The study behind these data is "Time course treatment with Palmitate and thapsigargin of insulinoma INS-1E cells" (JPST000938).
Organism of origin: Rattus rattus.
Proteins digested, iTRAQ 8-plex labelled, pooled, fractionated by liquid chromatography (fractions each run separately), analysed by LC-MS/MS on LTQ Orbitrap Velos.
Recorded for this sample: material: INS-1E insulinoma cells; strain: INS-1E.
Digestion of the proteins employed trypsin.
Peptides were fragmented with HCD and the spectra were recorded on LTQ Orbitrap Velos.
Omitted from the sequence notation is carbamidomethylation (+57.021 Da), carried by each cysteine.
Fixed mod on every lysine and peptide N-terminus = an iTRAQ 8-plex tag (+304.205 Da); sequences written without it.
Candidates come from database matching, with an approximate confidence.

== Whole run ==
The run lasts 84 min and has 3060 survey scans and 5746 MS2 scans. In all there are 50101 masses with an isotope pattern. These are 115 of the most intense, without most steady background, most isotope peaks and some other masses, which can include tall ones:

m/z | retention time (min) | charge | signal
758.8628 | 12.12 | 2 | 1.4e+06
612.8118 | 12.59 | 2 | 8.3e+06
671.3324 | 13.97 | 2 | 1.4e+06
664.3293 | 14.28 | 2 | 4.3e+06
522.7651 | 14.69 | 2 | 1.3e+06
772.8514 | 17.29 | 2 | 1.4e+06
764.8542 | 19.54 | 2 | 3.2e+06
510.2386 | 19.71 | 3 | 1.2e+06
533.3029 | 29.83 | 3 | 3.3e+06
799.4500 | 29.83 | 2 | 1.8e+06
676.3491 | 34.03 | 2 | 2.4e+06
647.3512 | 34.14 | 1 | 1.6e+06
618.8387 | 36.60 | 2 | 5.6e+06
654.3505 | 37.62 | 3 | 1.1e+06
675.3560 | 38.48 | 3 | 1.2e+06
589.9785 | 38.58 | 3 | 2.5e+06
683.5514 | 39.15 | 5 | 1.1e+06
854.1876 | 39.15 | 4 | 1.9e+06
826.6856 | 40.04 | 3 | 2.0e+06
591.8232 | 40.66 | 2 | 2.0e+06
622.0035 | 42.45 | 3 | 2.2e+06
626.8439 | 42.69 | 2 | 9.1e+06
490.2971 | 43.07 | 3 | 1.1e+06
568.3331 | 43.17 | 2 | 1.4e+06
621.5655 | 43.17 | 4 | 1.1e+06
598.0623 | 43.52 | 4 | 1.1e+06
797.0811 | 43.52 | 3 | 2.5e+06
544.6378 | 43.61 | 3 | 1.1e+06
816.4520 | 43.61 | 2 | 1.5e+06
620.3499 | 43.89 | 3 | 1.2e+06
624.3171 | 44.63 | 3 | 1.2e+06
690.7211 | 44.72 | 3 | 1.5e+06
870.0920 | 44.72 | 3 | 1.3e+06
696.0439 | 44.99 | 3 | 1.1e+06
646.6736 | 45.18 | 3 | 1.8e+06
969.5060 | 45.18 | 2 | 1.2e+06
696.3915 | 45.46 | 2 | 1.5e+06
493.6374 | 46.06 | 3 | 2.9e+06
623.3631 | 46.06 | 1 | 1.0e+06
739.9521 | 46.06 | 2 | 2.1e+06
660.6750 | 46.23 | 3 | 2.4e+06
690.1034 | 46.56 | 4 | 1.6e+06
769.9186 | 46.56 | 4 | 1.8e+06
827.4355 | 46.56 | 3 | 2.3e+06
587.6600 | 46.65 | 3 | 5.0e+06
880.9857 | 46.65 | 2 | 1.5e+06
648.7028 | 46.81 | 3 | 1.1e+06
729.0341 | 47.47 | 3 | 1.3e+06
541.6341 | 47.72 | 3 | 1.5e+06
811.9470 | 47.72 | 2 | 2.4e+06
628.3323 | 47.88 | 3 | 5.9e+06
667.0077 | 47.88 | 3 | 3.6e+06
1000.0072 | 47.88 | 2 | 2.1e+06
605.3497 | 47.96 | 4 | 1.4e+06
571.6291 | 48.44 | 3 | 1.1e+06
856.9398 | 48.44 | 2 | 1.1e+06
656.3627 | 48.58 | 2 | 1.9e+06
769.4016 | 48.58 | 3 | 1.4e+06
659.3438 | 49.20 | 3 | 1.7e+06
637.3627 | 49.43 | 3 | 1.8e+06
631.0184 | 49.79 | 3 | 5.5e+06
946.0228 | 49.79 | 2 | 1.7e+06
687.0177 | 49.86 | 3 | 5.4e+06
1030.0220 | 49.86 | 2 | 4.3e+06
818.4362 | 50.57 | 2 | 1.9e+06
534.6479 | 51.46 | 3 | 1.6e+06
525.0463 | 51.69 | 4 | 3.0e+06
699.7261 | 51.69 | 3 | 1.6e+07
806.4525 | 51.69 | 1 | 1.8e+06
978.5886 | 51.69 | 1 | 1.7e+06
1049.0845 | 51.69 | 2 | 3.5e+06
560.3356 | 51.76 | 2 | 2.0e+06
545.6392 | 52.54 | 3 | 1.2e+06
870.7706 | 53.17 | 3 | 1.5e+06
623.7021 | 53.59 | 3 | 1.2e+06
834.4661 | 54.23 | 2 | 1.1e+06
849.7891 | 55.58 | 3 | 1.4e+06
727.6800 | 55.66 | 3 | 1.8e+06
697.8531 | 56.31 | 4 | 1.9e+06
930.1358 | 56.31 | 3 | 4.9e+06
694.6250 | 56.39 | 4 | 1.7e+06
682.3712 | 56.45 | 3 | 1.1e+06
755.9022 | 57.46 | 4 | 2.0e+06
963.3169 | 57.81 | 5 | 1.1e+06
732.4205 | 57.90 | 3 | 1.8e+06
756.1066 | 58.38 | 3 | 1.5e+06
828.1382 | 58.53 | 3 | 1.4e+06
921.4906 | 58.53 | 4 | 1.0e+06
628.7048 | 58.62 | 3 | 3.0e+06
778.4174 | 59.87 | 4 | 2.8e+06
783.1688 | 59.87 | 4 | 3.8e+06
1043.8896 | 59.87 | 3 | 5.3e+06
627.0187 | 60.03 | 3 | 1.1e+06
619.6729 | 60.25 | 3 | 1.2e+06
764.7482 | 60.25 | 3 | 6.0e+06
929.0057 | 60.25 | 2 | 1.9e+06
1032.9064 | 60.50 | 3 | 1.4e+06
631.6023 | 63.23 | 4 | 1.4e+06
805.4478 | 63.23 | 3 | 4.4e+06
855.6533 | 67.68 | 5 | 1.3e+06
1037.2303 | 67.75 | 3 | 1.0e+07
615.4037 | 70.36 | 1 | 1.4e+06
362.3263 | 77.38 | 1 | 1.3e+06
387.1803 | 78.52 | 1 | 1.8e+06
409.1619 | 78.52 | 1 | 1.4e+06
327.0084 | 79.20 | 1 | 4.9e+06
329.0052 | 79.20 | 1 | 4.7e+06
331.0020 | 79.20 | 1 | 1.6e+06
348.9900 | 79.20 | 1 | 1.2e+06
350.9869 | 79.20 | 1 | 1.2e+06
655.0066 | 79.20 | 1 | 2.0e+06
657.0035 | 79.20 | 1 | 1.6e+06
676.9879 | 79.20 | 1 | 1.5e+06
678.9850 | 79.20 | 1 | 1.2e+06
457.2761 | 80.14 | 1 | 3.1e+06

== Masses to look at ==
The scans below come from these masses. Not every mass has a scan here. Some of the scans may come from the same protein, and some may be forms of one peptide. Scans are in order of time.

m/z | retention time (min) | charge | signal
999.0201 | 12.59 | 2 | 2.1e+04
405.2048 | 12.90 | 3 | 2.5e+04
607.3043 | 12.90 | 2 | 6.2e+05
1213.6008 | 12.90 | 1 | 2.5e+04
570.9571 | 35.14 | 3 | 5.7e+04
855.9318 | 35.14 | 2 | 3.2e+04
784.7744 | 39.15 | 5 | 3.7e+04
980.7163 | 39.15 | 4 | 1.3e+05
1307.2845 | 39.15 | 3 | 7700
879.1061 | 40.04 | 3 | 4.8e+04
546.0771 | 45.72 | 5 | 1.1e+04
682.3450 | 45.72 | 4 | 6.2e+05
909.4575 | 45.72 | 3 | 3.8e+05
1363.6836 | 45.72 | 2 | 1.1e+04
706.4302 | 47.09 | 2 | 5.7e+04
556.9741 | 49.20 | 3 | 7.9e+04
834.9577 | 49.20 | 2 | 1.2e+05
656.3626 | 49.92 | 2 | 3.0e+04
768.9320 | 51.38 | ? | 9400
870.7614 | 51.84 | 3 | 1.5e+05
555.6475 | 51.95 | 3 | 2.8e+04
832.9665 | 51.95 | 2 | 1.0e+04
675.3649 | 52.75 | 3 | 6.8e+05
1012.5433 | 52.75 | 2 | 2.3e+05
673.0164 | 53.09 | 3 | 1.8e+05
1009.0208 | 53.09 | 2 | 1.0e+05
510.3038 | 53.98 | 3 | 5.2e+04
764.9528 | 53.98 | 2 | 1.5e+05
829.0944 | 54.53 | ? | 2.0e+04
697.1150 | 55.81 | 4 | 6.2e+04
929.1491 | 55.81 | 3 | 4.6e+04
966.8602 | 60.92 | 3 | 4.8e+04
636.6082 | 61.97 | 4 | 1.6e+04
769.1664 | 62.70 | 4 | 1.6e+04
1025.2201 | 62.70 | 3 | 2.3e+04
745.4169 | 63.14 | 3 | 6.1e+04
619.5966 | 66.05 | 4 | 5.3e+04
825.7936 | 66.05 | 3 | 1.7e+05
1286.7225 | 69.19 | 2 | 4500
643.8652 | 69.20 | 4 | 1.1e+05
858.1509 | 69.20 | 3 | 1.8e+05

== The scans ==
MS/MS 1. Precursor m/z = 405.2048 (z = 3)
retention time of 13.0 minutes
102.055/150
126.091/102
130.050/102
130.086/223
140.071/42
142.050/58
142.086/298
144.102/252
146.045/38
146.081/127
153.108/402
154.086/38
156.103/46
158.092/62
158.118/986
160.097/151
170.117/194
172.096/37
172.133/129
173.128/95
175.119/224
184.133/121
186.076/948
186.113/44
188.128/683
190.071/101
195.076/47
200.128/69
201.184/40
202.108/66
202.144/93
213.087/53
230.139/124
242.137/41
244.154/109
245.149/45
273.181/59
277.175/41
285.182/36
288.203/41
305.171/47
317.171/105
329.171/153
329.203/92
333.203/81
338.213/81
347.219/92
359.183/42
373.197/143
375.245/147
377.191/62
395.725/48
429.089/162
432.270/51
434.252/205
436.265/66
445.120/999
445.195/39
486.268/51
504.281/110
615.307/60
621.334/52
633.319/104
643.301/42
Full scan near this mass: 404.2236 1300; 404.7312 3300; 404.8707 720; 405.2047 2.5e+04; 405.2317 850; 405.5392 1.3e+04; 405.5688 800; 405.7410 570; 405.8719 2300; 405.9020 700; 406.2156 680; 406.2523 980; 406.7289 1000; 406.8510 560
Peaks accounted for: y(1) +R 175.119 | y(2) +I 288.203 | y(3) +S 375.245 | y(3)(2+) 188.128 | y(4) +E 504.281 | y(5) +E 633.319 | y(5)(2+) 317.171 | b(1) +E 434.252 | y(1)-NH3 158.092 | y(4)-H2O 486.268 | y(5)-H2O 615.307 | E immonium 102.055
Candidates, best first:
1. EM(ox)EESIR (99%)

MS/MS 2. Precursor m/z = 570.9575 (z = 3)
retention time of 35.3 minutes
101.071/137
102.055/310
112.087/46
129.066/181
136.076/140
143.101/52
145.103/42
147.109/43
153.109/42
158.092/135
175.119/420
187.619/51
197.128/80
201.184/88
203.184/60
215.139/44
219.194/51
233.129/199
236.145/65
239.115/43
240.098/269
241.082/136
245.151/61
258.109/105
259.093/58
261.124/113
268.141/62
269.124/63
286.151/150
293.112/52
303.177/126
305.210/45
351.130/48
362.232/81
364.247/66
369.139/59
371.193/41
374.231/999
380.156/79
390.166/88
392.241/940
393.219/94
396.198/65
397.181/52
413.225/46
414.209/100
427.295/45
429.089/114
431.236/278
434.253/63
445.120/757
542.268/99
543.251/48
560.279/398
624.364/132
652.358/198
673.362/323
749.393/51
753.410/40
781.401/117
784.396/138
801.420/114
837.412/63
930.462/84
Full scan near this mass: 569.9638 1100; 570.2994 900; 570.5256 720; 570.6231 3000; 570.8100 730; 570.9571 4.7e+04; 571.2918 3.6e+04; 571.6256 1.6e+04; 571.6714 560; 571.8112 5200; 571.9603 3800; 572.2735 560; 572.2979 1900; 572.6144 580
Peaks accounted for: y(1) +R 175.119 | y(2) +Q 303.177 | y(3) +Q 431.236 | y(4) +E 560.279 | y(5) +L 673.362 | y(6) +Q 801.420 | y(7) +E 930.462 | b(1) +S 392.241 | b(3) +PY 652.358 | b(4) +E 781.401 | y(1)-NH3 158.092 | y(2)-NH3 286.151 | y(3)-H2O 413.225 | y(3)-NH3 414.209 | y(4)-H2O 542.268 | y(4)-NH3 543.251 | y(6)-NH3 784.396 | a(1) 364.247 | a(3) 624.364 | a(4) 753.410 | internal PY-CO 233.129 | internal EQ-H2O 240.098 | internal EE-H2O 241.082 | internal EQ 258.109 | internal EE 259.093 | internal PY 261.124 | internal YE 293.112 | internal EQL 371.193 | internal PYE 390.166 | Q immonium 101.071 | E immonium 102.055 | R-NH3 immonium 112.087 | Y immonium 136.076 | whole tag 305.210
Candidates, best first:
1. SPYEEQLEQQR (99%)

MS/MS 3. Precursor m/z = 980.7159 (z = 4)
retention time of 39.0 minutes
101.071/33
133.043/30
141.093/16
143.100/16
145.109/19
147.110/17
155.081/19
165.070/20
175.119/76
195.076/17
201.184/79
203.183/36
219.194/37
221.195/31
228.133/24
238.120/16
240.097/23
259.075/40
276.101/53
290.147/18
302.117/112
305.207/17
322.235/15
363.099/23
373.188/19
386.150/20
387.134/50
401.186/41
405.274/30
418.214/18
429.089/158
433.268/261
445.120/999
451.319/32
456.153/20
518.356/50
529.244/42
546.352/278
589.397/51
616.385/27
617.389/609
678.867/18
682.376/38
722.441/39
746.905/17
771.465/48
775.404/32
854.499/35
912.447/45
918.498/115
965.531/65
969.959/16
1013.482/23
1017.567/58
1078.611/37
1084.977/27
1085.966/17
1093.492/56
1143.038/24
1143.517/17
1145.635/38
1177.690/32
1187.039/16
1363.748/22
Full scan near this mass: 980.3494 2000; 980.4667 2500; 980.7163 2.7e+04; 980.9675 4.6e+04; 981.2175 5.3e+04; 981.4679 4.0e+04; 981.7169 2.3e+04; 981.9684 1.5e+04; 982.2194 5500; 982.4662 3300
Peaks accounted for: y(1) +R 175.119 | y(2) +D 290.147 | y(3) +K 722.441 | y(5) +NE 965.531 | y(6) +I 1078.611 | y(7) +V 1177.690 | y(9) +GE 1363.748 | y(9)(2+) 682.376 | y(10)(2+) +E 746.905 | y(11)(2+) +G 775.404 | y(13)(2+) +CN 912.447 | y(14)(2+) +D 969.959 | y(15)(2+) +S 1013.482 | y(16)(2+) +C 1093.492 | y(17)(2+) +V 1143.038 | b(1) +Q 433.268 | b(2) +L 546.352 | b(3) +A 617.389 | b(5) +PG 771.465 | b(6) +M(ox) 918.498 | b(7) +V 1017.567 | b(8) +Q 1145.635 | y(16)-NH3(2+) 1084.977 | b(6)-CH4SO 854.499 | a(1) 405.274 | a(2) 518.356 | a(3) 589.397 | internal PG 155.081 | internal VQ 228.133 | internal QM(ox) 276.101 | internal PGM(ox) 302.117 | internal CSD 363.099 | internal PGM(ox)V 401.186 | internal PGM(ox)VQ 529.244 | Q immonium 101.071 | C(cam) immonium 133.043 | whole tag 305.207
Candidates, best first:
1. QLAPGM(ox)VQQM(ox)QSVCSDCNGEGEVINEKDR (99%)

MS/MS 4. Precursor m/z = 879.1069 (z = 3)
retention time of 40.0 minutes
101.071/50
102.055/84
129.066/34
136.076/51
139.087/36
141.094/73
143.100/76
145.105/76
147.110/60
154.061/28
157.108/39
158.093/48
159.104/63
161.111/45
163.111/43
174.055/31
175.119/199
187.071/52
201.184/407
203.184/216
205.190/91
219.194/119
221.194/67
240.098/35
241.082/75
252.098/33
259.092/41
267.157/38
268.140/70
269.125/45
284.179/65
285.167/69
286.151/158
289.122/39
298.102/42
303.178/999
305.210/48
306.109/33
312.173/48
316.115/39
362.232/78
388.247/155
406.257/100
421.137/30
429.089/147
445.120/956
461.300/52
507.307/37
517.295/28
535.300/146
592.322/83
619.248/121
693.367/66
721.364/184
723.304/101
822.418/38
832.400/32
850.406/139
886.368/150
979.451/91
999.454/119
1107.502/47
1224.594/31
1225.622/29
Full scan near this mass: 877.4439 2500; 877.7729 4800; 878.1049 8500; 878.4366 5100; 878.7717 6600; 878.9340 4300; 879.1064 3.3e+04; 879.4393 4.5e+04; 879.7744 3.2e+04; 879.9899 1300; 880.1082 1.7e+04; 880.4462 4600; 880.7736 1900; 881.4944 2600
Peaks accounted for: y(1) +R 175.119 | y(2) +Q 303.178 | y(5) +SW(diox)D 723.304 | y(6) +Y 886.368 | y(7) +L 999.454 | b(1) +T 406.257 | b(2) +E 535.300 | b(3) +G 592.322 | b(4) +E 721.364 | b(5) +E 850.406 | b(6) +E 979.451 | b(7) +Q 1107.502 | y(1)-H2O 157.108 | y(1)-NH3 158.093 | y(2)-H2O 285.167 | y(2)-NH3 286.151 | y(4)-NH3 619.248 | b(2)-H2O 517.295 | b(5)-H2O 832.400 | a(2) 507.307 | a(4) 693.367 | a(5) 822.418 | internal EG 187.071 | internal EE-H2O 241.082 | internal EE 259.092 | internal EGE-H2O 298.102 | internal SW(diox) 306.109 | internal EGE 316.115 | internal SW(diox)D 421.137 | Q immonium 101.071 | E immonium 102.055 | Y immonium 136.076 | whole tag 305.210
Candidates, best first:
1. TEGEEEQPKLYSW(diox)DQR (85%)

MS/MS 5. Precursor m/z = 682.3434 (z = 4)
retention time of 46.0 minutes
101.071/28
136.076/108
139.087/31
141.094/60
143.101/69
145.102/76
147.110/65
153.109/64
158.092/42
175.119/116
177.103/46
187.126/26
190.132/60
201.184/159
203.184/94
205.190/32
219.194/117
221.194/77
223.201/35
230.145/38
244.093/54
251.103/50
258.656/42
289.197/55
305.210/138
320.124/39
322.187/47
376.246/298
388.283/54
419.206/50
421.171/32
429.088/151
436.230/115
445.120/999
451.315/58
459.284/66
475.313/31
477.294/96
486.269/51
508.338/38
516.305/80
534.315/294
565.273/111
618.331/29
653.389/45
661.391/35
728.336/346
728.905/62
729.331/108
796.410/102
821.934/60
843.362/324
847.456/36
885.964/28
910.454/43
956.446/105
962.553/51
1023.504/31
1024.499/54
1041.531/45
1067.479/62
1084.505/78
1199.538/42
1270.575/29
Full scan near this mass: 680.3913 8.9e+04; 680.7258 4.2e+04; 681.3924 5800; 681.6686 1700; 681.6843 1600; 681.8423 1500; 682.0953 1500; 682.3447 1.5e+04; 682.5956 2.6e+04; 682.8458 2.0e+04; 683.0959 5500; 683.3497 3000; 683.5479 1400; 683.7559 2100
Peaks accounted for: y(1) +R 175.119 | y(2) +F 322.187 | y(3) +N 436.230 | y(4) +E 565.273 | y(5) +Y 728.336 | y(6) +D 843.362 | y(7) +L 956.446 | y(8) +Q 1084.505 | y(9) +D 1199.538 | y(10) +A 1270.575 | y(15)(2+) 1023.504 | b(1) +A 376.246 | b(2) +T 477.294 | b(3) +G 534.315 | b(5) +FD 796.410 | b(7) +GG 910.454 | b(8) +N 1024.499 | b(9)(2+) +K 728.905 | b(11)(2+) +AD 821.934 | b(12)(2+) +Q 885.964 | y(1)-NH3 158.092 | y(3)-NH3 419.206 | y(8)-NH3 1067.479 | b(2)-H2O 459.284 | b(3)-H2O 516.305 | internal DQ 244.093 | internal GFD 320.124 | internal TGFD 421.171 | internal GGNK 661.391 | Q immonium 101.071 | Y immonium 136.076 | whole tag 305.210 | y(5) isotope 729.331
Candidates, best first:
1. ATGFDGGNKADQLDYENFR (99%)

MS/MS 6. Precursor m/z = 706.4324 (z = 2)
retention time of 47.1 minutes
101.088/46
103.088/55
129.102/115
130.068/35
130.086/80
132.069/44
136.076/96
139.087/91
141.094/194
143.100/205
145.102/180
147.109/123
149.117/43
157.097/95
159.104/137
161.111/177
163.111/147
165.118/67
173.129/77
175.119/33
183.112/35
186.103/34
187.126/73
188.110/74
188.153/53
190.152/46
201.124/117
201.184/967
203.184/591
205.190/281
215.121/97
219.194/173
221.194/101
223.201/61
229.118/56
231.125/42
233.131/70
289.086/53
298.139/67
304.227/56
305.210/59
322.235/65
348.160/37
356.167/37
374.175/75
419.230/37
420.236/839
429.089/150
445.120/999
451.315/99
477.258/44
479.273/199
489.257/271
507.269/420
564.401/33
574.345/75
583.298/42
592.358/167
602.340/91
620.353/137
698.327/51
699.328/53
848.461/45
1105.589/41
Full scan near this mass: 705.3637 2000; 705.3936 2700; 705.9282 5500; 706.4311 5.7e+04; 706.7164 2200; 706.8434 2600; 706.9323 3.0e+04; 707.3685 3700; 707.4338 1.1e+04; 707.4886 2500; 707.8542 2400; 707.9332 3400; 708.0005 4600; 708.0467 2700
Peaks accounted for: y(1) +K 451.315 | y(2) +L 564.401 | b(1) +D 420.236 | b(2) +S 507.269 | b(3) +L 620.353 | b(5) +ID 848.461 | b(2)-H2O 489.257 | b(3)-H2O 602.340 | a(2) 479.273 | a(3) 592.358 | whole tag 305.210
Candidates, best first:
1. DSLIDLK (80%)
2. DSILDIK (10%)
3. DSLLDIK (10%)

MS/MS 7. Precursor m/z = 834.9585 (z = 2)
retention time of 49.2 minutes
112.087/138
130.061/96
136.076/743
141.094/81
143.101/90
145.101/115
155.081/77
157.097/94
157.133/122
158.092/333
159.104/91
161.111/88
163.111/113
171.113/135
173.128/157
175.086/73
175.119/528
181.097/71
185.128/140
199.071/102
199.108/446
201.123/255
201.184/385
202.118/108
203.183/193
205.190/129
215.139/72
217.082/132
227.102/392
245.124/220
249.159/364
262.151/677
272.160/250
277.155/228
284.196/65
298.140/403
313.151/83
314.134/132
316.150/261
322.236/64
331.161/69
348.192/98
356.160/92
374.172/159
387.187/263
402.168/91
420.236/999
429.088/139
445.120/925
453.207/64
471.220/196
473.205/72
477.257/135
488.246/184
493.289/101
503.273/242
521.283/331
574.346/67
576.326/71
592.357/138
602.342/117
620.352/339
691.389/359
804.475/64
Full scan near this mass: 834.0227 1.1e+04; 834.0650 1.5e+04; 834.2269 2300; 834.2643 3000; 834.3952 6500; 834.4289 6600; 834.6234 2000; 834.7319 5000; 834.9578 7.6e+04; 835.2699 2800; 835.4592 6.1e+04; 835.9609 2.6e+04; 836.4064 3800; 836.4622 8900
Peaks accounted for: y(1) +R 175.119 | y(2) +S 262.151 | y(4) +PE 488.246 | b(1) +D 420.236 | b(2) +T 521.283 | b(3) +V 620.352 | b(4) +A 691.389 | b(5) +I 804.475 | y(1)-NH3 158.092 | y(2)-NH3 245.124 | y(3)-NH3 374.172 | y(4)-NH3 471.220 | b(2)-H2O 503.273 | b(3)-H2O 602.342 | a(2) 493.289 | a(3) 592.357 | internal AI-CO 157.133 | internal VA 171.113 | internal TV-CO 173.128 | internal TP-H2O 181.097 | internal AI 185.128 | internal ES-H2O 199.071 | internal TP 199.108 | internal TV 201.123 | internal LT 215.139 | internal ES 217.082 | internal PE 227.102 | internal IY-CO 249.159 | internal TVA 272.160 | internal IY 277.155 | internal VAI 284.196 | internal PES 314.134 | internal AIY 348.192 | R-NH3 immonium 112.087 | Y immonium 136.076
Candidates, best first:
1. DTVAIYLTPESR (99%)

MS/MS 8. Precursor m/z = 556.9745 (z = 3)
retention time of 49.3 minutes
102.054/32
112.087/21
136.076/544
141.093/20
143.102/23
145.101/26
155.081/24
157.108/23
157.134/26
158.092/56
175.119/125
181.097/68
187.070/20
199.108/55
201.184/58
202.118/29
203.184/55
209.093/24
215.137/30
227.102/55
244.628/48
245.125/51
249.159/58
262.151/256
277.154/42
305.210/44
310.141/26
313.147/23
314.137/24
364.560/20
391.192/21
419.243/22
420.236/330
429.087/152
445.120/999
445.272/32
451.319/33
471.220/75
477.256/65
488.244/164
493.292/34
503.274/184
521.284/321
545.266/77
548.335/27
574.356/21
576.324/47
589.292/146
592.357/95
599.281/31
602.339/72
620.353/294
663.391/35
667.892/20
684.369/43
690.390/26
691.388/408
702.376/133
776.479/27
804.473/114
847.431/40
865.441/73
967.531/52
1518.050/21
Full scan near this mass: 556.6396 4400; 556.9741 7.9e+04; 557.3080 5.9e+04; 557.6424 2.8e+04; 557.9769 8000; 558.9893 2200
The same neutral mass as scan 7, in a different charge state and at about the same time. Recurring here: scan 7's b(1), b(2), b(3), b(4), b(5), y(1), y(2) and y(4).
Peaks accounted for: y(1) +R 175.119 | y(2) +S 262.151 | y(3) +E 391.192 | y(4) +P 488.244 | y(4)(2+) 244.628 | y(5) +T 589.292 | y(6) +L 702.376 | y(7) +Y 865.441 | b(1) +D 420.236 | b(2) +T 521.284 | b(3) +V 620.353 | b(4) +A 691.388 | b(5) +I 804.473 | b(6) +Y 967.531 | y(1)-H2O 157.108 | y(1)-NH3 158.092 | y(2)-NH3 245.125 | y(4)-NH3 471.220 | y(6)-H2O 684.369 | y(7)-H2O 847.431 | b(2)-H2O 503.274 | b(3)-H2O 602.339 | a(2) 493.292 | a(3) 592.357 | a(4) 663.391 | a(5) 776.479 | internal TP-H2O 181.097 | internal TP 199.108 | internal PE-H2O 209.093 | internal LT 215.137 | internal PE 227.102 | internal IY-CO 249.159 | internal IY 277.154 | internal PES 314.137 | E immonium 102.054 | R-NH3 immonium 112.087 | Y immonium 136.076 | whole tag 305.210
Candidates, best first:
1. DTVAIYLTPESR (99%)

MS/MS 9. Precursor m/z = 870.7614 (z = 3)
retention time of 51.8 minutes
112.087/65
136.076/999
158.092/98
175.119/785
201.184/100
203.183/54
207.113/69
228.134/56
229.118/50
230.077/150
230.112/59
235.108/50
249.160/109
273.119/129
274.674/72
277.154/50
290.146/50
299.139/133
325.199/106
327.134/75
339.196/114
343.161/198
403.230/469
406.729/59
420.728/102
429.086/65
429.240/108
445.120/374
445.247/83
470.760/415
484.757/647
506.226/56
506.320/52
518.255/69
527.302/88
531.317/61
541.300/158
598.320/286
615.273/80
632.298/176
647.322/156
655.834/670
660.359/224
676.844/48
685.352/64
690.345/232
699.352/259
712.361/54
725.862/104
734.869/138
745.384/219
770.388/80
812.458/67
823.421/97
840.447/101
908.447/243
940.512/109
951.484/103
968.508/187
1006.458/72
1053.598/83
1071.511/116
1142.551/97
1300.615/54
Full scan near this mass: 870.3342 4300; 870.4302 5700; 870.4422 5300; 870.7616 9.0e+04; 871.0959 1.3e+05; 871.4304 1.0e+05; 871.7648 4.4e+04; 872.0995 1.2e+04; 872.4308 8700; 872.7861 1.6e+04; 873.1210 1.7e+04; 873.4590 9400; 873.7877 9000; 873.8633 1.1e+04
Peaks accounted for: y(1) +R 175.119 | y(2) +D 290.146 | y(3) +L 403.230 | y(4) +D 518.255 | y(5) +N 632.298 | y(6) +L 745.384 | y(7) +Y 908.447 | y(8) +Y 1071.511 | y(9) +A 1142.551 | y(11) +SA 1300.615 | b(2)(2+) +SR 274.674 | b(3)(2+) +E 339.196 | b(4) +Y 840.447 | b(4)(2+) 420.728 | b(5) +Q 968.508 | b(5)(2+) 484.757 | b(6)(2+) +L 541.300 | b(7)(2+) +N 598.320 | b(8)(2+) +D 655.834 | b(9)(2+) +S 699.352 | b(10)(2+) +A 734.869 | b(11)(2+) +A 770.388 | y(1)-NH3 158.092 | y(2)-NH3 273.119 | y(5)-NH3 615.273 | b(2)-NH3 531.317 | b(3)-NH3 660.359 | b(4)-NH3 823.421 | b(5)-NH3 951.484 | b(8)-NH3(2+) 647.322 | b(9)-H2O(2+) 690.345 | b(10)-H2O(2+) 725.862 | a(4) 812.458 | a(5) 940.512 | internal AY-CO 207.113 | internal LN 228.134 | internal DL 229.118 | internal ND 230.077 | internal SAA 230.112 | internal AY 235.108 | internal YL-CO 249.160 | internal YL 277.154 | internal YY-CO 299.139 | internal YY 327.134 | internal LND 343.161 | internal YLND 506.226 | R-NH3 immonium 112.087 | Y immonium 136.076
Candidates, best first:
1. SREYQLNDSAAYYLNDLDR (99%)

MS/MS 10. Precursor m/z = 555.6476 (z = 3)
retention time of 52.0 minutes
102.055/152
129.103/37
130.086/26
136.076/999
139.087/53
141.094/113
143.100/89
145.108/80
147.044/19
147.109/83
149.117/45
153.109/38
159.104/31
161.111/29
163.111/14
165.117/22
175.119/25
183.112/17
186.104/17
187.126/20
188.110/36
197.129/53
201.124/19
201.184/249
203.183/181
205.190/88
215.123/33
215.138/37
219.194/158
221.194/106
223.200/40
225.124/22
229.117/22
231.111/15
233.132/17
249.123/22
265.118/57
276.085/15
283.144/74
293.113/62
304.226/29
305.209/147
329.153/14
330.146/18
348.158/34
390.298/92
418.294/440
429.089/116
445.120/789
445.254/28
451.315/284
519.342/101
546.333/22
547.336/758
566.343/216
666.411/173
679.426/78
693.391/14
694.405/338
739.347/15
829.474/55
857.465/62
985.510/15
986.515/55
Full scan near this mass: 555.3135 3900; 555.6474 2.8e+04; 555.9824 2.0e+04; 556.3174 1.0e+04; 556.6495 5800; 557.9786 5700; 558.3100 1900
Peaks accounted for: y(1) +K 451.315 | y(2) +D 566.343 | y(3) +L 679.426 | b(1) +I 418.294 | b(2) +E 547.336 | b(3) +F 694.405 | b(4) +Y 857.465 | b(5) +E 986.515 | a(1) 390.298 | a(2) 519.342 | a(3) 666.411 | a(4) 829.474 | internal LD-CO 201.124 | internal LD 229.117 | internal YE-CO 265.118 | internal YE 293.113 | E immonium 102.055 | Y immonium 136.076 | whole tag 305.209
Candidates, best first:
1. IEFYELDK (95%)

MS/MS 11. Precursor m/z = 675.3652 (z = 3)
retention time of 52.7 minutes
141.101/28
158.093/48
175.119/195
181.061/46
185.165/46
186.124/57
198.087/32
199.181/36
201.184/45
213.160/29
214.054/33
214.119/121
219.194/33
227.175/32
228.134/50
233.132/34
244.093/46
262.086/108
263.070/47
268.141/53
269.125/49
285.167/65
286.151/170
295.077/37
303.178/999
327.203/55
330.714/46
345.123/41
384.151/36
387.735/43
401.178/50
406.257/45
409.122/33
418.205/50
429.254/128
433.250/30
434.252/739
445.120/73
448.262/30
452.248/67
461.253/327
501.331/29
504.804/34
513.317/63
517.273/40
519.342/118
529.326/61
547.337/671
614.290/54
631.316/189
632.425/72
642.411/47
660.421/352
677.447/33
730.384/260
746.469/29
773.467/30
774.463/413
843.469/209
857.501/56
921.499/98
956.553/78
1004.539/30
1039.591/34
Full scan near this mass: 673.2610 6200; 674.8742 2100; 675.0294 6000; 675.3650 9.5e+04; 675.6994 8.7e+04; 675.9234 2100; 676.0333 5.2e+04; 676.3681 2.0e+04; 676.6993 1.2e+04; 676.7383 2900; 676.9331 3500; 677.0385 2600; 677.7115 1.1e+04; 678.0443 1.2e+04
Peaks accounted for: y(1) +R 175.119 | y(2) +Q 303.178 | y(3) +D 418.205 | y(4) +V 517.273 | y(5) +N 631.316 | y(6) +V 730.384 | y(7) +L 843.469 | y(8) +L 956.553 | b(1) +E 434.252 | b(2) +L 547.337 | b(3) +I 660.421 | b(4) +N 774.463 | b(5) +M(ox) 921.499 | y(1)-NH3 158.093 | y(2)-H2O 285.167 | y(2)-NH3 286.151 | y(3)-NH3 401.178 | y(5)-NH3 614.290 | y(9)-CH4SO 1039.591 | b(2)-H2O 529.326 | b(3)-H2O 642.411 | b(5)-CH4SO 857.501 | b(6)-CH4SO 1004.539 | a(1) 406.257 | a(2) 519.342 | a(3) 632.425 | a(4) 746.469 | internal LV-CO 185.165 | internal VN-CO 186.124 | internal LI-CO 199.181 | internal LV 213.160 | internal VN 214.119 | internal LI 227.175 | internal IN 228.134 | internal DQ 244.093 | internal NM(ox) 262.086 | internal M(ox)M(ox) 295.077 | internal LVN 327.203 | internal NM(ox)M(ox) 409.122
Candidates, best first:
1. ELINM(ox)M(ox)LLVNVDQR (99%)

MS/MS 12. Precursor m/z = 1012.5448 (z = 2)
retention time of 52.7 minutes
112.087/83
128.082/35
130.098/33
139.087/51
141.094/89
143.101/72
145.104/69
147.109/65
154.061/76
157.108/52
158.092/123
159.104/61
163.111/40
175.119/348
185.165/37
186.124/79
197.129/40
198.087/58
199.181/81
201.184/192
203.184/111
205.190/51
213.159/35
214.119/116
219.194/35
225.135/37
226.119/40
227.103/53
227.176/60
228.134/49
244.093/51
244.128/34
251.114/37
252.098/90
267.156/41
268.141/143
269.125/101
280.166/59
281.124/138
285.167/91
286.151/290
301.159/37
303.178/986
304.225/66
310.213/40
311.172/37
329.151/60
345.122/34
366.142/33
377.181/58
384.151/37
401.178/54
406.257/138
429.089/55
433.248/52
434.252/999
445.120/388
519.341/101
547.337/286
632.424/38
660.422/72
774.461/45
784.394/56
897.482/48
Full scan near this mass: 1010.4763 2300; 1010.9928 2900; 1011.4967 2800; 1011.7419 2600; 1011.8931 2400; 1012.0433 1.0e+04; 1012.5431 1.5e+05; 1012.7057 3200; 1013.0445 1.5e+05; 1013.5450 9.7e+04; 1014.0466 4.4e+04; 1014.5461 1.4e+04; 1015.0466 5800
The same neutral mass as scan 11, at another charge and at about the same time. The peaks in common include that scan's b(1), b(2), b(3), b(4), y(1) and y(2).
Peaks accounted for: y(1) +R 175.119 | y(2) +Q 303.178 | b(1) +E 434.252 | b(2) +L 547.337 | b(3) +I 660.422 | b(4) +N 774.461 | y(1)-H2O 157.108 | y(1)-NH3 158.092 | y(2)-H2O 285.167 | y(2)-NH3 286.151 | y(3)-NH3 401.178 | a(1) 406.257 | a(2) 519.341 | a(3) 632.424 | internal LV-CO 185.165 | internal VN-CO 186.124 | internal LI-CO 199.181 | internal LV 213.159 | internal VN 214.119 | internal LI 227.176 | internal IN 228.134 | internal DQ 244.093 | R-NH3 immonium 112.087
Candidates, best first:
1. ELINM(ox)M(ox)LLVNVDQR (90%)

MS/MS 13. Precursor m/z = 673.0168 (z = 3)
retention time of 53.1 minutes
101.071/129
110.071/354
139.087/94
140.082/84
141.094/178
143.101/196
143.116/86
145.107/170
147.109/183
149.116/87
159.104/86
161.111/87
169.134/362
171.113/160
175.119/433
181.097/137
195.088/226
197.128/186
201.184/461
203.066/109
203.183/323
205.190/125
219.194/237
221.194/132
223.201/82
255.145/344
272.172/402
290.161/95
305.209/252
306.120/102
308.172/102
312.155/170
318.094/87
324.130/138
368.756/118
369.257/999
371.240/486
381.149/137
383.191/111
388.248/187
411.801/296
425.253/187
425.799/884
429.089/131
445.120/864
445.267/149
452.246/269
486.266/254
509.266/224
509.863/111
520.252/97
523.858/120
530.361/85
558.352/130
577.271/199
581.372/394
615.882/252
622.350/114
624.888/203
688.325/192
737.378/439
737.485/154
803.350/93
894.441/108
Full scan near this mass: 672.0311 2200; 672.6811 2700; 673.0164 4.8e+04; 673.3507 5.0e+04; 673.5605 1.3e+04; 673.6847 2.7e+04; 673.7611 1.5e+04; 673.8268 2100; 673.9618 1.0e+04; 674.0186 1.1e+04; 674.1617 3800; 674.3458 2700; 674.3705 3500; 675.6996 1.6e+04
Peaks accounted for: y(4) 425.253 | b(1) +M(ox) 452.246 | b(2) +G 509.266 | b(3) +L 622.350 | b(4) +D 737.378 | b(2)-CH4SO 445.267 | b(3)-CH4SO 558.352 | Q immonium 101.071 | H immonium 110.071 | whole tag 305.209
Candidates, best first:
1. M(ox)GLDPTQFPVGEHGIV (90%)

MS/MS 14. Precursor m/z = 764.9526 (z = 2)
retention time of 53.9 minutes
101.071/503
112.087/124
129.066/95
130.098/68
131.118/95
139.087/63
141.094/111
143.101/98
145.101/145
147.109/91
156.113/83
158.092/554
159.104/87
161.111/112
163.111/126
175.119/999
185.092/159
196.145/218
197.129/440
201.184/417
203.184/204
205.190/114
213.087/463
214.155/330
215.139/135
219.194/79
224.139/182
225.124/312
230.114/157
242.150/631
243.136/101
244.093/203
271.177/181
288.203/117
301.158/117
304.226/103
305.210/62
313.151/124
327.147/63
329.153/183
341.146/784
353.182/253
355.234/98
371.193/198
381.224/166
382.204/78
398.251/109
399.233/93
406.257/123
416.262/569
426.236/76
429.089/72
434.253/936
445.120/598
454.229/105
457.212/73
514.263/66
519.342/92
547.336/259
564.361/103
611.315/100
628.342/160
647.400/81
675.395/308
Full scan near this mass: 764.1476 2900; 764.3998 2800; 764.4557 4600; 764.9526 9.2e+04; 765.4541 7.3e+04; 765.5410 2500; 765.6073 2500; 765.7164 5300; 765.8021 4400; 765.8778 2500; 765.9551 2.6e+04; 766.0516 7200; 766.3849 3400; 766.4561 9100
Peaks accounted for: y(1) +R 175.119 | y(2) +L 288.203 | y(3) +Q 416.262 | y(5) +PD 628.342 | b(1) +E 434.253 | b(2) +L 547.336 | b(3) +Q 675.395 | y(1)-NH3 158.092 | y(2)-NH3 271.177 | y(3)-H2O 398.251 | y(3)-NH3 399.233 | y(4)-NH3 514.263 | y(5)-NH3 611.315 | a(1) 406.257 | a(2) 519.342 | a(3) 647.400 | internal PDQ 341.146 | internal LQL 355.234 | internal IPDQ 454.229 | Q immonium 101.071 | R-NH3 immonium 112.087 | whole tag 305.210
Candidates, best first:
1. ELQLIPDQLR (99%)

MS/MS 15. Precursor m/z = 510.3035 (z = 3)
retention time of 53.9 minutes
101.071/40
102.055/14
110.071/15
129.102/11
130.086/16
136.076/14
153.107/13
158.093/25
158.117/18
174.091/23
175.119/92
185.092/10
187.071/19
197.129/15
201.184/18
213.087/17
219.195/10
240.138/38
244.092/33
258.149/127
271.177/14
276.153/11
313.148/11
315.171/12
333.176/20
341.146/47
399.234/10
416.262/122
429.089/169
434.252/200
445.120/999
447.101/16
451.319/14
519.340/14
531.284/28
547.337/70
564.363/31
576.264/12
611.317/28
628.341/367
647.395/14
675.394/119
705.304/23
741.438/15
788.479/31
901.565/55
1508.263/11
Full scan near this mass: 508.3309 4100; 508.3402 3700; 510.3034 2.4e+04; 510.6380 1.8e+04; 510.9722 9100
The same neutral mass as scan 14, at another charge and at about the same time. The peaks in common include scan 14's b(1), b(2), b(3), y(1), y(3) and y(5).
Peaks accounted for: y(1) +R 175.119 | y(3) +QL 416.262 | y(4) +D 531.284 | y(5) +P 628.341 | b(1) +E 434.252 | b(2) +L 547.337 | b(3) +Q 675.394 | b(4) +L 788.479 | b(5) +I 901.565 | y(1)-NH3 158.093 | y(2)-NH3 271.177 | y(3)-NH3 399.234 | y(5)-NH3 611.317 | a(2) 519.340 | a(3) 647.395 | internal PDQ 341.146 | Q immonium 101.071 | E immonium 102.055
Candidates, best first:
1. ELQLIPDQLR (99%)

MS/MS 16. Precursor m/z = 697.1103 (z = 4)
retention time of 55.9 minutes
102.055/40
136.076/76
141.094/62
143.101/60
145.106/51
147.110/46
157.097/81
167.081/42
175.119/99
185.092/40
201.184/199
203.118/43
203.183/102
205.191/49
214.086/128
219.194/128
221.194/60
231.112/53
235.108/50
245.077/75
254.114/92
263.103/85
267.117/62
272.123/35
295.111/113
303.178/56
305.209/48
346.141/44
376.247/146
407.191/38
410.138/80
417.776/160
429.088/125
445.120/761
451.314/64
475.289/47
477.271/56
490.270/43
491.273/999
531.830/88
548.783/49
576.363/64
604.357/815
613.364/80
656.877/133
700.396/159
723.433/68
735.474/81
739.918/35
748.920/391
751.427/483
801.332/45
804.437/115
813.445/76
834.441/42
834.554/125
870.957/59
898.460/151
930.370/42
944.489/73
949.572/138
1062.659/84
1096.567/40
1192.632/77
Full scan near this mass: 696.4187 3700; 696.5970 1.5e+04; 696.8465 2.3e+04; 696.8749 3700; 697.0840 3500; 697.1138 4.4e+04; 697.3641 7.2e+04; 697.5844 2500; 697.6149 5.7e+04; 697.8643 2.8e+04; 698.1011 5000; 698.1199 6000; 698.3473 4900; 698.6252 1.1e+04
Peaks accounted for: y(1) +R 175.119 | y(2) +Q 303.178 | y(3) +K 735.474 | y(4) +V 834.554 | y(4)(2+) 417.776 | y(5) +D 949.572 | y(5)(2+) 475.289 | y(6) +L 1062.659 | y(6)(2+) 531.830 | y(7)(2+) +Y 613.364 | y(8)(2+) +S 656.877 | y(9)(2+) +S 700.396 | y(10)(2+) +P 748.920 | y(11)(2+) +E 813.445 | y(12)(2+) +D 870.957 | y(13)(2+) +F 944.489 | b(1) +A 376.247 | b(2) +D 491.273 | b(3) +I 604.357 | b(4) +F 751.427 | b(5) +M(ox) 898.460 | y(10)-H2O(2+) 739.918 | y(11)-H2O(2+) 804.437 | b(7)-CH4SO 1096.567 | a(3) 576.363 | a(4) 723.433 | internal PS-CO 157.097 | internal PS-H2O 167.081 | internal PS 185.092 | internal FD-CO 235.108 | internal DE 245.077 | internal PSS-H2O 254.114 | internal FD 263.103 | internal FM(ox)-CO 267.117 | internal PSS 272.123 | internal FM(ox) 295.111 | internal M(ox)FD 410.138 | E immonium 102.055 | Y immonium 136.076 | whole tag 305.209
Candidates, best first:
1. ADIFM(ox)FDEPSSYLDVKQR (99%)

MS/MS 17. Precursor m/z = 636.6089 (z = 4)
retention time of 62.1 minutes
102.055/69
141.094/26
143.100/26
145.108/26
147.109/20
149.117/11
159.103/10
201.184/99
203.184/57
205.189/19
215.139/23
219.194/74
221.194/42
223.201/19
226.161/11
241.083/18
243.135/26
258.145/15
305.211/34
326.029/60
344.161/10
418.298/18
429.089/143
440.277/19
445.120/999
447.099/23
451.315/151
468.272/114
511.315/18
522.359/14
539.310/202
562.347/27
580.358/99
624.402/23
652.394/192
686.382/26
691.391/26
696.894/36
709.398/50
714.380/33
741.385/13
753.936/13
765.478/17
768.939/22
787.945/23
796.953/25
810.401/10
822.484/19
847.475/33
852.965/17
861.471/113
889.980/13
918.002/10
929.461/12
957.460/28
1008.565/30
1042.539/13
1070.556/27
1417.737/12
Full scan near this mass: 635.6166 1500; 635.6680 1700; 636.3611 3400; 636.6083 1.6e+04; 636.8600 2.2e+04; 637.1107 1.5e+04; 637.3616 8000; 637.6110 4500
Peaks accounted for: y(1) +K 451.315 | y(1)(2+) 226.161 | y(2) +E 580.358 | y(3) +E 709.398 | y(13)(2+) 889.980 | b(1) +Y 468.272 | b(2) +A 539.310 | b(3) +I 652.394 | b(4) +I 765.478 | b(5) +G 822.484 | b(7) +AD 1008.565 | b(10)(2+) +LRD 696.894 | b(12)(2+) +LS 796.953 | b(13)(2+) +E 861.471 | b(14)(2+) +L 918.002 | y(2)-H2O 562.347 | y(3)-H2O 691.391 | b(12)-H2O(2+) 787.945 | b(13)-NH3(2+) 852.965 | a(1) 440.277 | a(2) 511.315 | a(3) 624.402 | E immonium 102.055 | whole tag 305.211
Candidates, best first:
1. YAIIGADLRDLSELEEK (99%)

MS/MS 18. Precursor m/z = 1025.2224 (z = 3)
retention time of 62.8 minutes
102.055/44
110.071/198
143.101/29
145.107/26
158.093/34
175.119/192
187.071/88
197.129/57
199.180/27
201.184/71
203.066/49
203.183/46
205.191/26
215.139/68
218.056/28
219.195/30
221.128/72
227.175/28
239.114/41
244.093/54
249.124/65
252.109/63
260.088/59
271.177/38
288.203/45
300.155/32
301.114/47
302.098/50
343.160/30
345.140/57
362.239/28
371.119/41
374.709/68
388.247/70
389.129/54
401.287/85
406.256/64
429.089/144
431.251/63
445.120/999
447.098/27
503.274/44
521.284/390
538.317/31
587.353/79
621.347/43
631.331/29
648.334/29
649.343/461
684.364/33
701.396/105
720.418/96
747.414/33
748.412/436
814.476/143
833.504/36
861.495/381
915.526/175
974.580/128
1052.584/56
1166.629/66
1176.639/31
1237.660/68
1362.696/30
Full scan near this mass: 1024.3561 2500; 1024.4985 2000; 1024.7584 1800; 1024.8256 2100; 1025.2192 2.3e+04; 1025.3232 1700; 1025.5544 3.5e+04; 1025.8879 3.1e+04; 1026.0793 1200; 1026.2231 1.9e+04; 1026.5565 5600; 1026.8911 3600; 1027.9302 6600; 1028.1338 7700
Peaks accounted for: y(1) +R 175.119 | y(2) +L 288.203 | y(3) +I 401.287 | y(5) +GE 587.353 | y(6) +N 701.396 | y(7) +L 814.476 | y(8) +T 915.526 | y(9) +H 1052.584 | y(10) +N 1166.629 | y(11) +A 1237.660 | b(1) +T 406.256 | b(2) +D 521.284 | b(3) +Q 649.343 | b(4) +V 748.412 | b(5) +L 861.495 | b(6) +L 974.580 | b(8) +SD 1176.639 | b(10) +GE 1362.696 | y(1)-NH3 158.093 | y(2)-NH3 271.177 | y(6)-NH3 684.364 | b(2)-H2O 503.274 | b(3)-H2O 631.331 | a(3) 621.347 | a(4) 720.418 | a(5) 833.504 | internal GE 187.071 | internal IT-H2O 197.129 | internal LL-CO 199.180 | internal SD 203.066 | internal IT 215.139 | internal TF-CO 221.128 | internal LL 227.175 | internal HT 239.114 | internal DQ 244.093 | internal TF 249.124 | internal NH 252.109 | internal SDG 260.088 | internal GEI 300.155 | internal NGE 301.114 | internal DGE 302.098 | internal DQV 343.160 | internal SDGE 389.129 | E immonium 102.055 | H immonium 110.071
Candidates, best first:
1. TDQVLLSDGEITFLANHTLNGEILR (99%)

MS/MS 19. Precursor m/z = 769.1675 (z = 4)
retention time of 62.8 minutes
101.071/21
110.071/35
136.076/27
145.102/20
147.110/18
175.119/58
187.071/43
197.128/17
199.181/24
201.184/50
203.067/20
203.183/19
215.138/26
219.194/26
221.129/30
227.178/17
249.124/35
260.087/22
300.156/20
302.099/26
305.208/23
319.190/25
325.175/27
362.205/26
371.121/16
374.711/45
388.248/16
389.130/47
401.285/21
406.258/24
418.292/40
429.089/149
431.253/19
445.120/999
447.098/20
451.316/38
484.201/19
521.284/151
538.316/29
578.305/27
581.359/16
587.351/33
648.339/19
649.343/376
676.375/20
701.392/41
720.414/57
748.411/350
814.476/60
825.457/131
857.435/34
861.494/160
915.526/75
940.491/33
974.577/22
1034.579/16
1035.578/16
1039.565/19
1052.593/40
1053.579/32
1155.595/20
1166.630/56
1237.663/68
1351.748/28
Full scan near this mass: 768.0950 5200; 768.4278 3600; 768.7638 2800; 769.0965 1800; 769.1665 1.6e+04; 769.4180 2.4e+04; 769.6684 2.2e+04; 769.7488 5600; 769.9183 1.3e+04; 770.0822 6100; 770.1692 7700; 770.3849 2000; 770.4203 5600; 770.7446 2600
The same neutral mass as scan 18, at another charge and at about the same time. Shared peaks include scan 18's y(3), y(5), y(6), y(7), y(8), y(9), y(10) and y(11).
Peaks accounted for: y(1) +R 175.119 | y(3) +IL 401.285 | y(5) +GE 587.351 | y(6) +N 701.392 | y(7) +L 814.476 | y(8) +T 915.526 | y(9) +H 1052.593 | y(10) +N 1166.630 | y(11) +A 1237.663 | b(1) +T 406.258 | b(2) +D 521.284 | b(3) +Q 649.343 | b(4) +V 748.411 | b(5) +L 861.494 | b(6) +L 974.577 | y(9)-H2O 1034.579 | y(17)-H2O(2+) 940.491 | a(4) 720.414 | internal GE 187.071 | internal IT-H2O 197.128 | internal LL-CO 199.181 | internal SD 203.067 | internal IT 215.138 | internal TF-CO 221.129 | internal LL 227.178 | internal TF 249.124 | internal SDG 260.087 | internal GEI 300.156 | internal DGE 302.099 | internal ITF 362.205 | internal SDGE 389.130 | Q immonium 101.071 | H immonium 110.071 | whole tag 305.208 | y(9)-H2O isotope 1035.578
Candidates, best first:
1. TDQVLLSDGEITFLANHTLNGEILR (99%)

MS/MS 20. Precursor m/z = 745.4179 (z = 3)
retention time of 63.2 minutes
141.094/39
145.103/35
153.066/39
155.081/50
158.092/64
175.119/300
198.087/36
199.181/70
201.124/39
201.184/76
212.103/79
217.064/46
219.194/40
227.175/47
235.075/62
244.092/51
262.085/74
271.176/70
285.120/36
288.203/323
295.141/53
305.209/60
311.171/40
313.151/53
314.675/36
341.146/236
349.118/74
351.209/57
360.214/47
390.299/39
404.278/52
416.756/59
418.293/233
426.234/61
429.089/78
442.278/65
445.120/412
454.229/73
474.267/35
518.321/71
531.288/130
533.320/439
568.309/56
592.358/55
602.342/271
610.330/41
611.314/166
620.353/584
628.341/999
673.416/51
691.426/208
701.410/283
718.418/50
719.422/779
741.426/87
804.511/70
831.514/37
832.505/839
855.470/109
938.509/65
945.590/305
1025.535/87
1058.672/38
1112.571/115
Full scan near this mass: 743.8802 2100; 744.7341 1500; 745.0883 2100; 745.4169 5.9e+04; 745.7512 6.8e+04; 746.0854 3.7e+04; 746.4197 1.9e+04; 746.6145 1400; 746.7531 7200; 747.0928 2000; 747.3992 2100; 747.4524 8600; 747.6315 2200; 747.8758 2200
Peaks accounted for: y(1) +R 175.119 | y(2) +L 288.203 | y(4) +GE 474.267 | y(5) +G 531.288 | y(6) +P 628.341 | y(6)(2+) 314.675 | y(7) +L 741.426 | y(8) +N 855.470 | b(1) +L 418.293 | b(2) +D 533.320 | b(3) +S 620.353 | b(4) +V 719.422 | b(5) +L 832.505 | b(6) +L 945.590 | b(7) +L 1058.672 | y(1)-NH3 158.092 | y(2)-NH3 271.176 | y(6)-H2O 610.330 | y(6)-NH3 611.314 | y(9)-CH4SO 938.509 | y(10)-CH4SO 1025.535 | y(11)-CH4SO 1112.571 | b(3)-H2O 602.342 | b(4)-H2O 701.410 | a(1) 390.299 | a(3) 592.358 | a(4) 691.426 | a(5) 804.511 | internal PG 155.081 | internal LL-CO 199.181 | internal LS 201.124 | internal PGG 212.103 | internal SM(ox)-H2O 217.064 | internal LL 227.175 | internal SM(ox) 235.075 | internal GGE 244.092 | internal M(ox)N 262.085 | internal PGGE 341.146 | internal SM(ox)N 349.118 | internal PGGEL 454.229 | whole tag 305.209
Candidates, best first:
1. LDSVLLLSSM(ox)NLPGGELR (99%)

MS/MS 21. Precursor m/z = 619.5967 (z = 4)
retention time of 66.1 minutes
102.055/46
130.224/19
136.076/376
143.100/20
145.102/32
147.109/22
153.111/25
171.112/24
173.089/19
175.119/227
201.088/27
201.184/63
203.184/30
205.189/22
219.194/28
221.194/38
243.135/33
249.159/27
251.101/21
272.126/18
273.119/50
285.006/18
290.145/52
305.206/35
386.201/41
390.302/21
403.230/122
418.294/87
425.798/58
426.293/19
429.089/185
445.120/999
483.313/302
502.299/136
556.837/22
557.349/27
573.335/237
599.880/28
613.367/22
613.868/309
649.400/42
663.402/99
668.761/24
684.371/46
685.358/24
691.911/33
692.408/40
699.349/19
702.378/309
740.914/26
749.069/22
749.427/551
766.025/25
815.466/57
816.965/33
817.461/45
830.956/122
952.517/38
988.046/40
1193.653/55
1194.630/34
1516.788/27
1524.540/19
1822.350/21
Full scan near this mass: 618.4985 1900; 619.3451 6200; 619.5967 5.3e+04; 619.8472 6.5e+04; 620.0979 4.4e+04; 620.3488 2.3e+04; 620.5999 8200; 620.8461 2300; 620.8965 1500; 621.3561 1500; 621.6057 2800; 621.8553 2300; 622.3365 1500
Peaks accounted for: y(1) +R 175.119 | y(2) +D 290.145 | y(3) +L 403.230 | y(4) +V 502.299 | y(5) +A 573.335 | y(6) +E 702.378 | y(7) +I 815.466 | b(1) +L 418.294 | b(2)(2+) +K 425.798 | b(3)(2+) +D 483.313 | b(4)(2+) +F 556.837 | b(5)(2+) +N 613.868 | b(6)(2+) +V 663.402 | b(7)(2+) +G 691.911 | b(8)(2+) +D 749.427 | b(9)(2+) +Y 830.956 | y(2)-NH3 273.119 | y(3)-NH3 386.201 | y(4)-NH3(2+) 243.135 | y(6)-H2O 684.371 | y(6)-NH3 685.358 | b(8)-NH3(2+) 740.914 | a(1) 390.302 | internal AV 171.112 | internal EA-CO 173.089 | internal EA 201.088 | internal VGD 272.126 | E immonium 102.055 | Y immonium 136.076 | whole tag 305.206 | b(2)(2+) isotope 426.293 | b(7)(2+) isotope 692.408
Candidates, best first:
1. LKDFNVGDYIEAVLDR (99%)

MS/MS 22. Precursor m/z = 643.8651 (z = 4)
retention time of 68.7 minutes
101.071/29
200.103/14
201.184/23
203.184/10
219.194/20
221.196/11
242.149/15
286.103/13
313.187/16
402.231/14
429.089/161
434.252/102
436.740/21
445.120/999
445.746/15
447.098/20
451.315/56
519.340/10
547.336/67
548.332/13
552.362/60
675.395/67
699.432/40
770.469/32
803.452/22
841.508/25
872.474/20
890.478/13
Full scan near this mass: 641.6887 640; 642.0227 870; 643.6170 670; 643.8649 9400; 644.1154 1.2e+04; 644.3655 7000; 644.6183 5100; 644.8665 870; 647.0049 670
Peaks accounted for: y(1) +K 451.315 | y(2) +T 552.362 | y(3) +F 699.432 | y(4) +A 770.469 | y(5) +A 841.508 | b(1) +E 434.252 | b(2) +L 547.336 | b(3) +Q 675.395 | b(4) +Q 803.452 | b(5) +S 890.478 | b(5)-H2O 872.474 | a(2) 519.340 | internal LAQ 313.187 | Q immonium 101.071 | b(2) isotope 548.332
Candidates, best first:
1. ELQQSLDSTLAQLAAFTK (99%)

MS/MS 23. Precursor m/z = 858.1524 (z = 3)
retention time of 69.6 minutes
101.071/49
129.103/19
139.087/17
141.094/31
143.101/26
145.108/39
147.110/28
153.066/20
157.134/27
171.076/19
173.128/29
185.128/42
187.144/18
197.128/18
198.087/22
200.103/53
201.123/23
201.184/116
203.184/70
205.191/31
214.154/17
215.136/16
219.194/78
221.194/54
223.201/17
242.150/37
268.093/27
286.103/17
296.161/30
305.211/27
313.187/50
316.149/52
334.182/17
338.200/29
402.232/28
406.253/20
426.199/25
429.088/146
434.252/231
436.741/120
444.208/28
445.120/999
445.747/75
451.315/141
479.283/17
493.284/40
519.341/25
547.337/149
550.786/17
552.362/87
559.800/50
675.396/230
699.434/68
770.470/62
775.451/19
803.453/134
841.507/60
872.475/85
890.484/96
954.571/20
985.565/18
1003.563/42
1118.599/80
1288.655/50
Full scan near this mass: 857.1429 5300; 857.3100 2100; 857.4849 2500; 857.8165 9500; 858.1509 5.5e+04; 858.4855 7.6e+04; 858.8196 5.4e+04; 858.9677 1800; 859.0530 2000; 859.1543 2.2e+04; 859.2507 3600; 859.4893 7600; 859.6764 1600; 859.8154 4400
Same neutral mass as scan 22, at another charge. Recurring here: that scan's b(3), b(4), b(5), y(1), y(2), y(3), y(4) and y(5).
Peaks accounted for: y(1) +K 451.315 | y(2) +T 552.362 | y(3) +F 699.434 | y(4) +A 770.470 | y(5) +A 841.507 | b(1) +E 434.252 | b(2) +L 547.337 | b(3) +Q 675.396 | b(4) +Q 803.453 | b(5) +S 890.484 | b(6) +L 1003.563 | b(7) +D 1118.599 | b(5)-H2O 872.475 | b(6)-H2O 985.565 | b(9)-H2O 1288.655 | a(1) 406.253 | a(2) 519.341 | a(4) 775.451 | internal LAQ 313.187 | internal SLD 316.149 | internal QSLD 444.208 | Q immonium 101.071 | whole tag 305.211
Candidates, best first:
1. ELQQSLDSTLAQLAAFTK (99%)

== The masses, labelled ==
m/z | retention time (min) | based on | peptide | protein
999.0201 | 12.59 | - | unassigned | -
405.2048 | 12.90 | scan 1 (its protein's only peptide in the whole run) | EM(ox)EESIR | Prkcsh (rests on one peptide)
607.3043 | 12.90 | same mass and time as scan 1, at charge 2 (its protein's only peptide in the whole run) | EM(ox)EESIR | Prkcsh (rests on one peptide)
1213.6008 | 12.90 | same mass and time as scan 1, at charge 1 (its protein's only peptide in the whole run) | EM(ox)EESIR | Prkcsh (rests on one peptide)
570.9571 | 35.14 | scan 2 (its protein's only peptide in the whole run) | SPYEEQLEQQR | Golim4 (rests on one peptide)
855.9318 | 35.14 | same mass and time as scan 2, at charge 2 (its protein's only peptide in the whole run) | SPYEEQLEQQR | Golim4 (rests on one peptide)
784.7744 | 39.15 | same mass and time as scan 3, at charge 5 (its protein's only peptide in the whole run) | QLAPGM(ox)VQQM(ox)QSVCSDCNGEGEVINEKDR | Dnaja2 (rests on one peptide)
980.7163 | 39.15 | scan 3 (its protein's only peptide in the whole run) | QLAPGM(ox)VQQM(ox)QSVCSDCNGEGEVINEKDR | Dnaja2 (rests on one peptide)
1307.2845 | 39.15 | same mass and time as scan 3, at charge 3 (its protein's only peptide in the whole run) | QLAPGM(ox)VQQM(ox)QSVCSDCNGEGEVINEKDR | Dnaja2 (rests on one peptide)
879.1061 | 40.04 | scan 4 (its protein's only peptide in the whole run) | TEGEEEQPKLYSW(diox)DQR | Rp2 (rests on one peptide)
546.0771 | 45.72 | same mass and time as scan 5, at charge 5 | ATGFDGGNKADQLDYENFR | Thoc2
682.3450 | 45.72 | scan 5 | ATGFDGGNKADQLDYENFR | Thoc2
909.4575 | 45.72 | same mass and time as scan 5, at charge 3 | ATGFDGGNKADQLDYENFR | Thoc2
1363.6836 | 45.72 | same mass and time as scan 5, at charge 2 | ATGFDGGNKADQLDYENFR | Thoc2
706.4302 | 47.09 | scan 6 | DSLIDLK (I or L uncertain) | Thoc2
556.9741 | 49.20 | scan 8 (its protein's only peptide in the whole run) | DTVAIYLTPESR | Exoc2 (rests on one peptide)
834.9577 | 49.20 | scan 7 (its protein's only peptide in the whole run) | DTVAIYLTPESR | Exoc2 (rests on one peptide)
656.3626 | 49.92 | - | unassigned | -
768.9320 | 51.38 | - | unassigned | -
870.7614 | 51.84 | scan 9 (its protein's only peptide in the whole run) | SREYQLNDSAAYYLNDLDR | Gnai1 (rests on one peptide)
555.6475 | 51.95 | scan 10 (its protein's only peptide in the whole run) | IEFYELDK | Pmm2 (rests on one peptide)
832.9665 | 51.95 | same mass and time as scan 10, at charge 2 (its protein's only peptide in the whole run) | IEFYELDK | Pmm2 (rests on one peptide)
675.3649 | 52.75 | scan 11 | ELINM(ox)M(ox)LLVNVDQR | Dclk1
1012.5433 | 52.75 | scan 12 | ELINM(ox)M(ox)LLVNVDQR | Dclk1
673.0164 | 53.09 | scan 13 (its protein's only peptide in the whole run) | M(ox)GLDPTQFPVGEHGIV | Apip (rests on one peptide)
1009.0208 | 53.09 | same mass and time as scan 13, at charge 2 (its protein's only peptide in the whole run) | M(ox)GLDPTQFPVGEHGIV | Apip (rests on one peptide)
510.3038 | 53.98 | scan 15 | ELQLIPDQLR | Nup88
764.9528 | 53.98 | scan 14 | ELQLIPDQLR | Nup88
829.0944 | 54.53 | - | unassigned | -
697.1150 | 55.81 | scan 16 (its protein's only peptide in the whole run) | ADIFM(ox)FDEPSSYLDVKQR | Abce1 (rests on one peptide)
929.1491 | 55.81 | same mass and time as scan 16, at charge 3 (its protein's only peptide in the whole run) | ADIFM(ox)FDEPSSYLDVKQR | Abce1 (rests on one peptide)
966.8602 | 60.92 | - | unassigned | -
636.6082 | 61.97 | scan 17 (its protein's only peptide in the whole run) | YAIIGADLRDLSELEEK | Lcmt1 (rests on one peptide)
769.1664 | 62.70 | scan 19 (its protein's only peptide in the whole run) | TDQVLLSDGEITFLANHTLNGEILR | C9orf72 (rests on one peptide)
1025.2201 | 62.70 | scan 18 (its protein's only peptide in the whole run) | TDQVLLSDGEITFLANHTLNGEILR | C9orf72 (rests on one peptide)
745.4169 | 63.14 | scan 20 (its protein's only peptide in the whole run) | LDSVLLLSSM(ox)NLPGGELR | Exosc2 (rests on one peptide)
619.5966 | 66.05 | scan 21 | LKDFNVGDYIEAVLDR | Pygb
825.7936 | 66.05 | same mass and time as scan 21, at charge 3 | LKDFNVGDYIEAVLDR | Pygb
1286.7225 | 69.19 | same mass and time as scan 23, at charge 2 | ELQQSLDSTLAQLAAFTK | Golgb1
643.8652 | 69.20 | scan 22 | ELQQSLDSTLAQLAAFTK | Golgb1
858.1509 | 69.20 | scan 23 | ELQQSLDSTLAQLAAFTK | Golgb1

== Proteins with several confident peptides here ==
- Scans 5 and 6: 2 peptides of THO complex subunit 2 (Thoc2, A0A0G2K8V3, Rattus norvegicus). These scans cover residues 1076-1094 and 1453-1459 of its 1621 residues.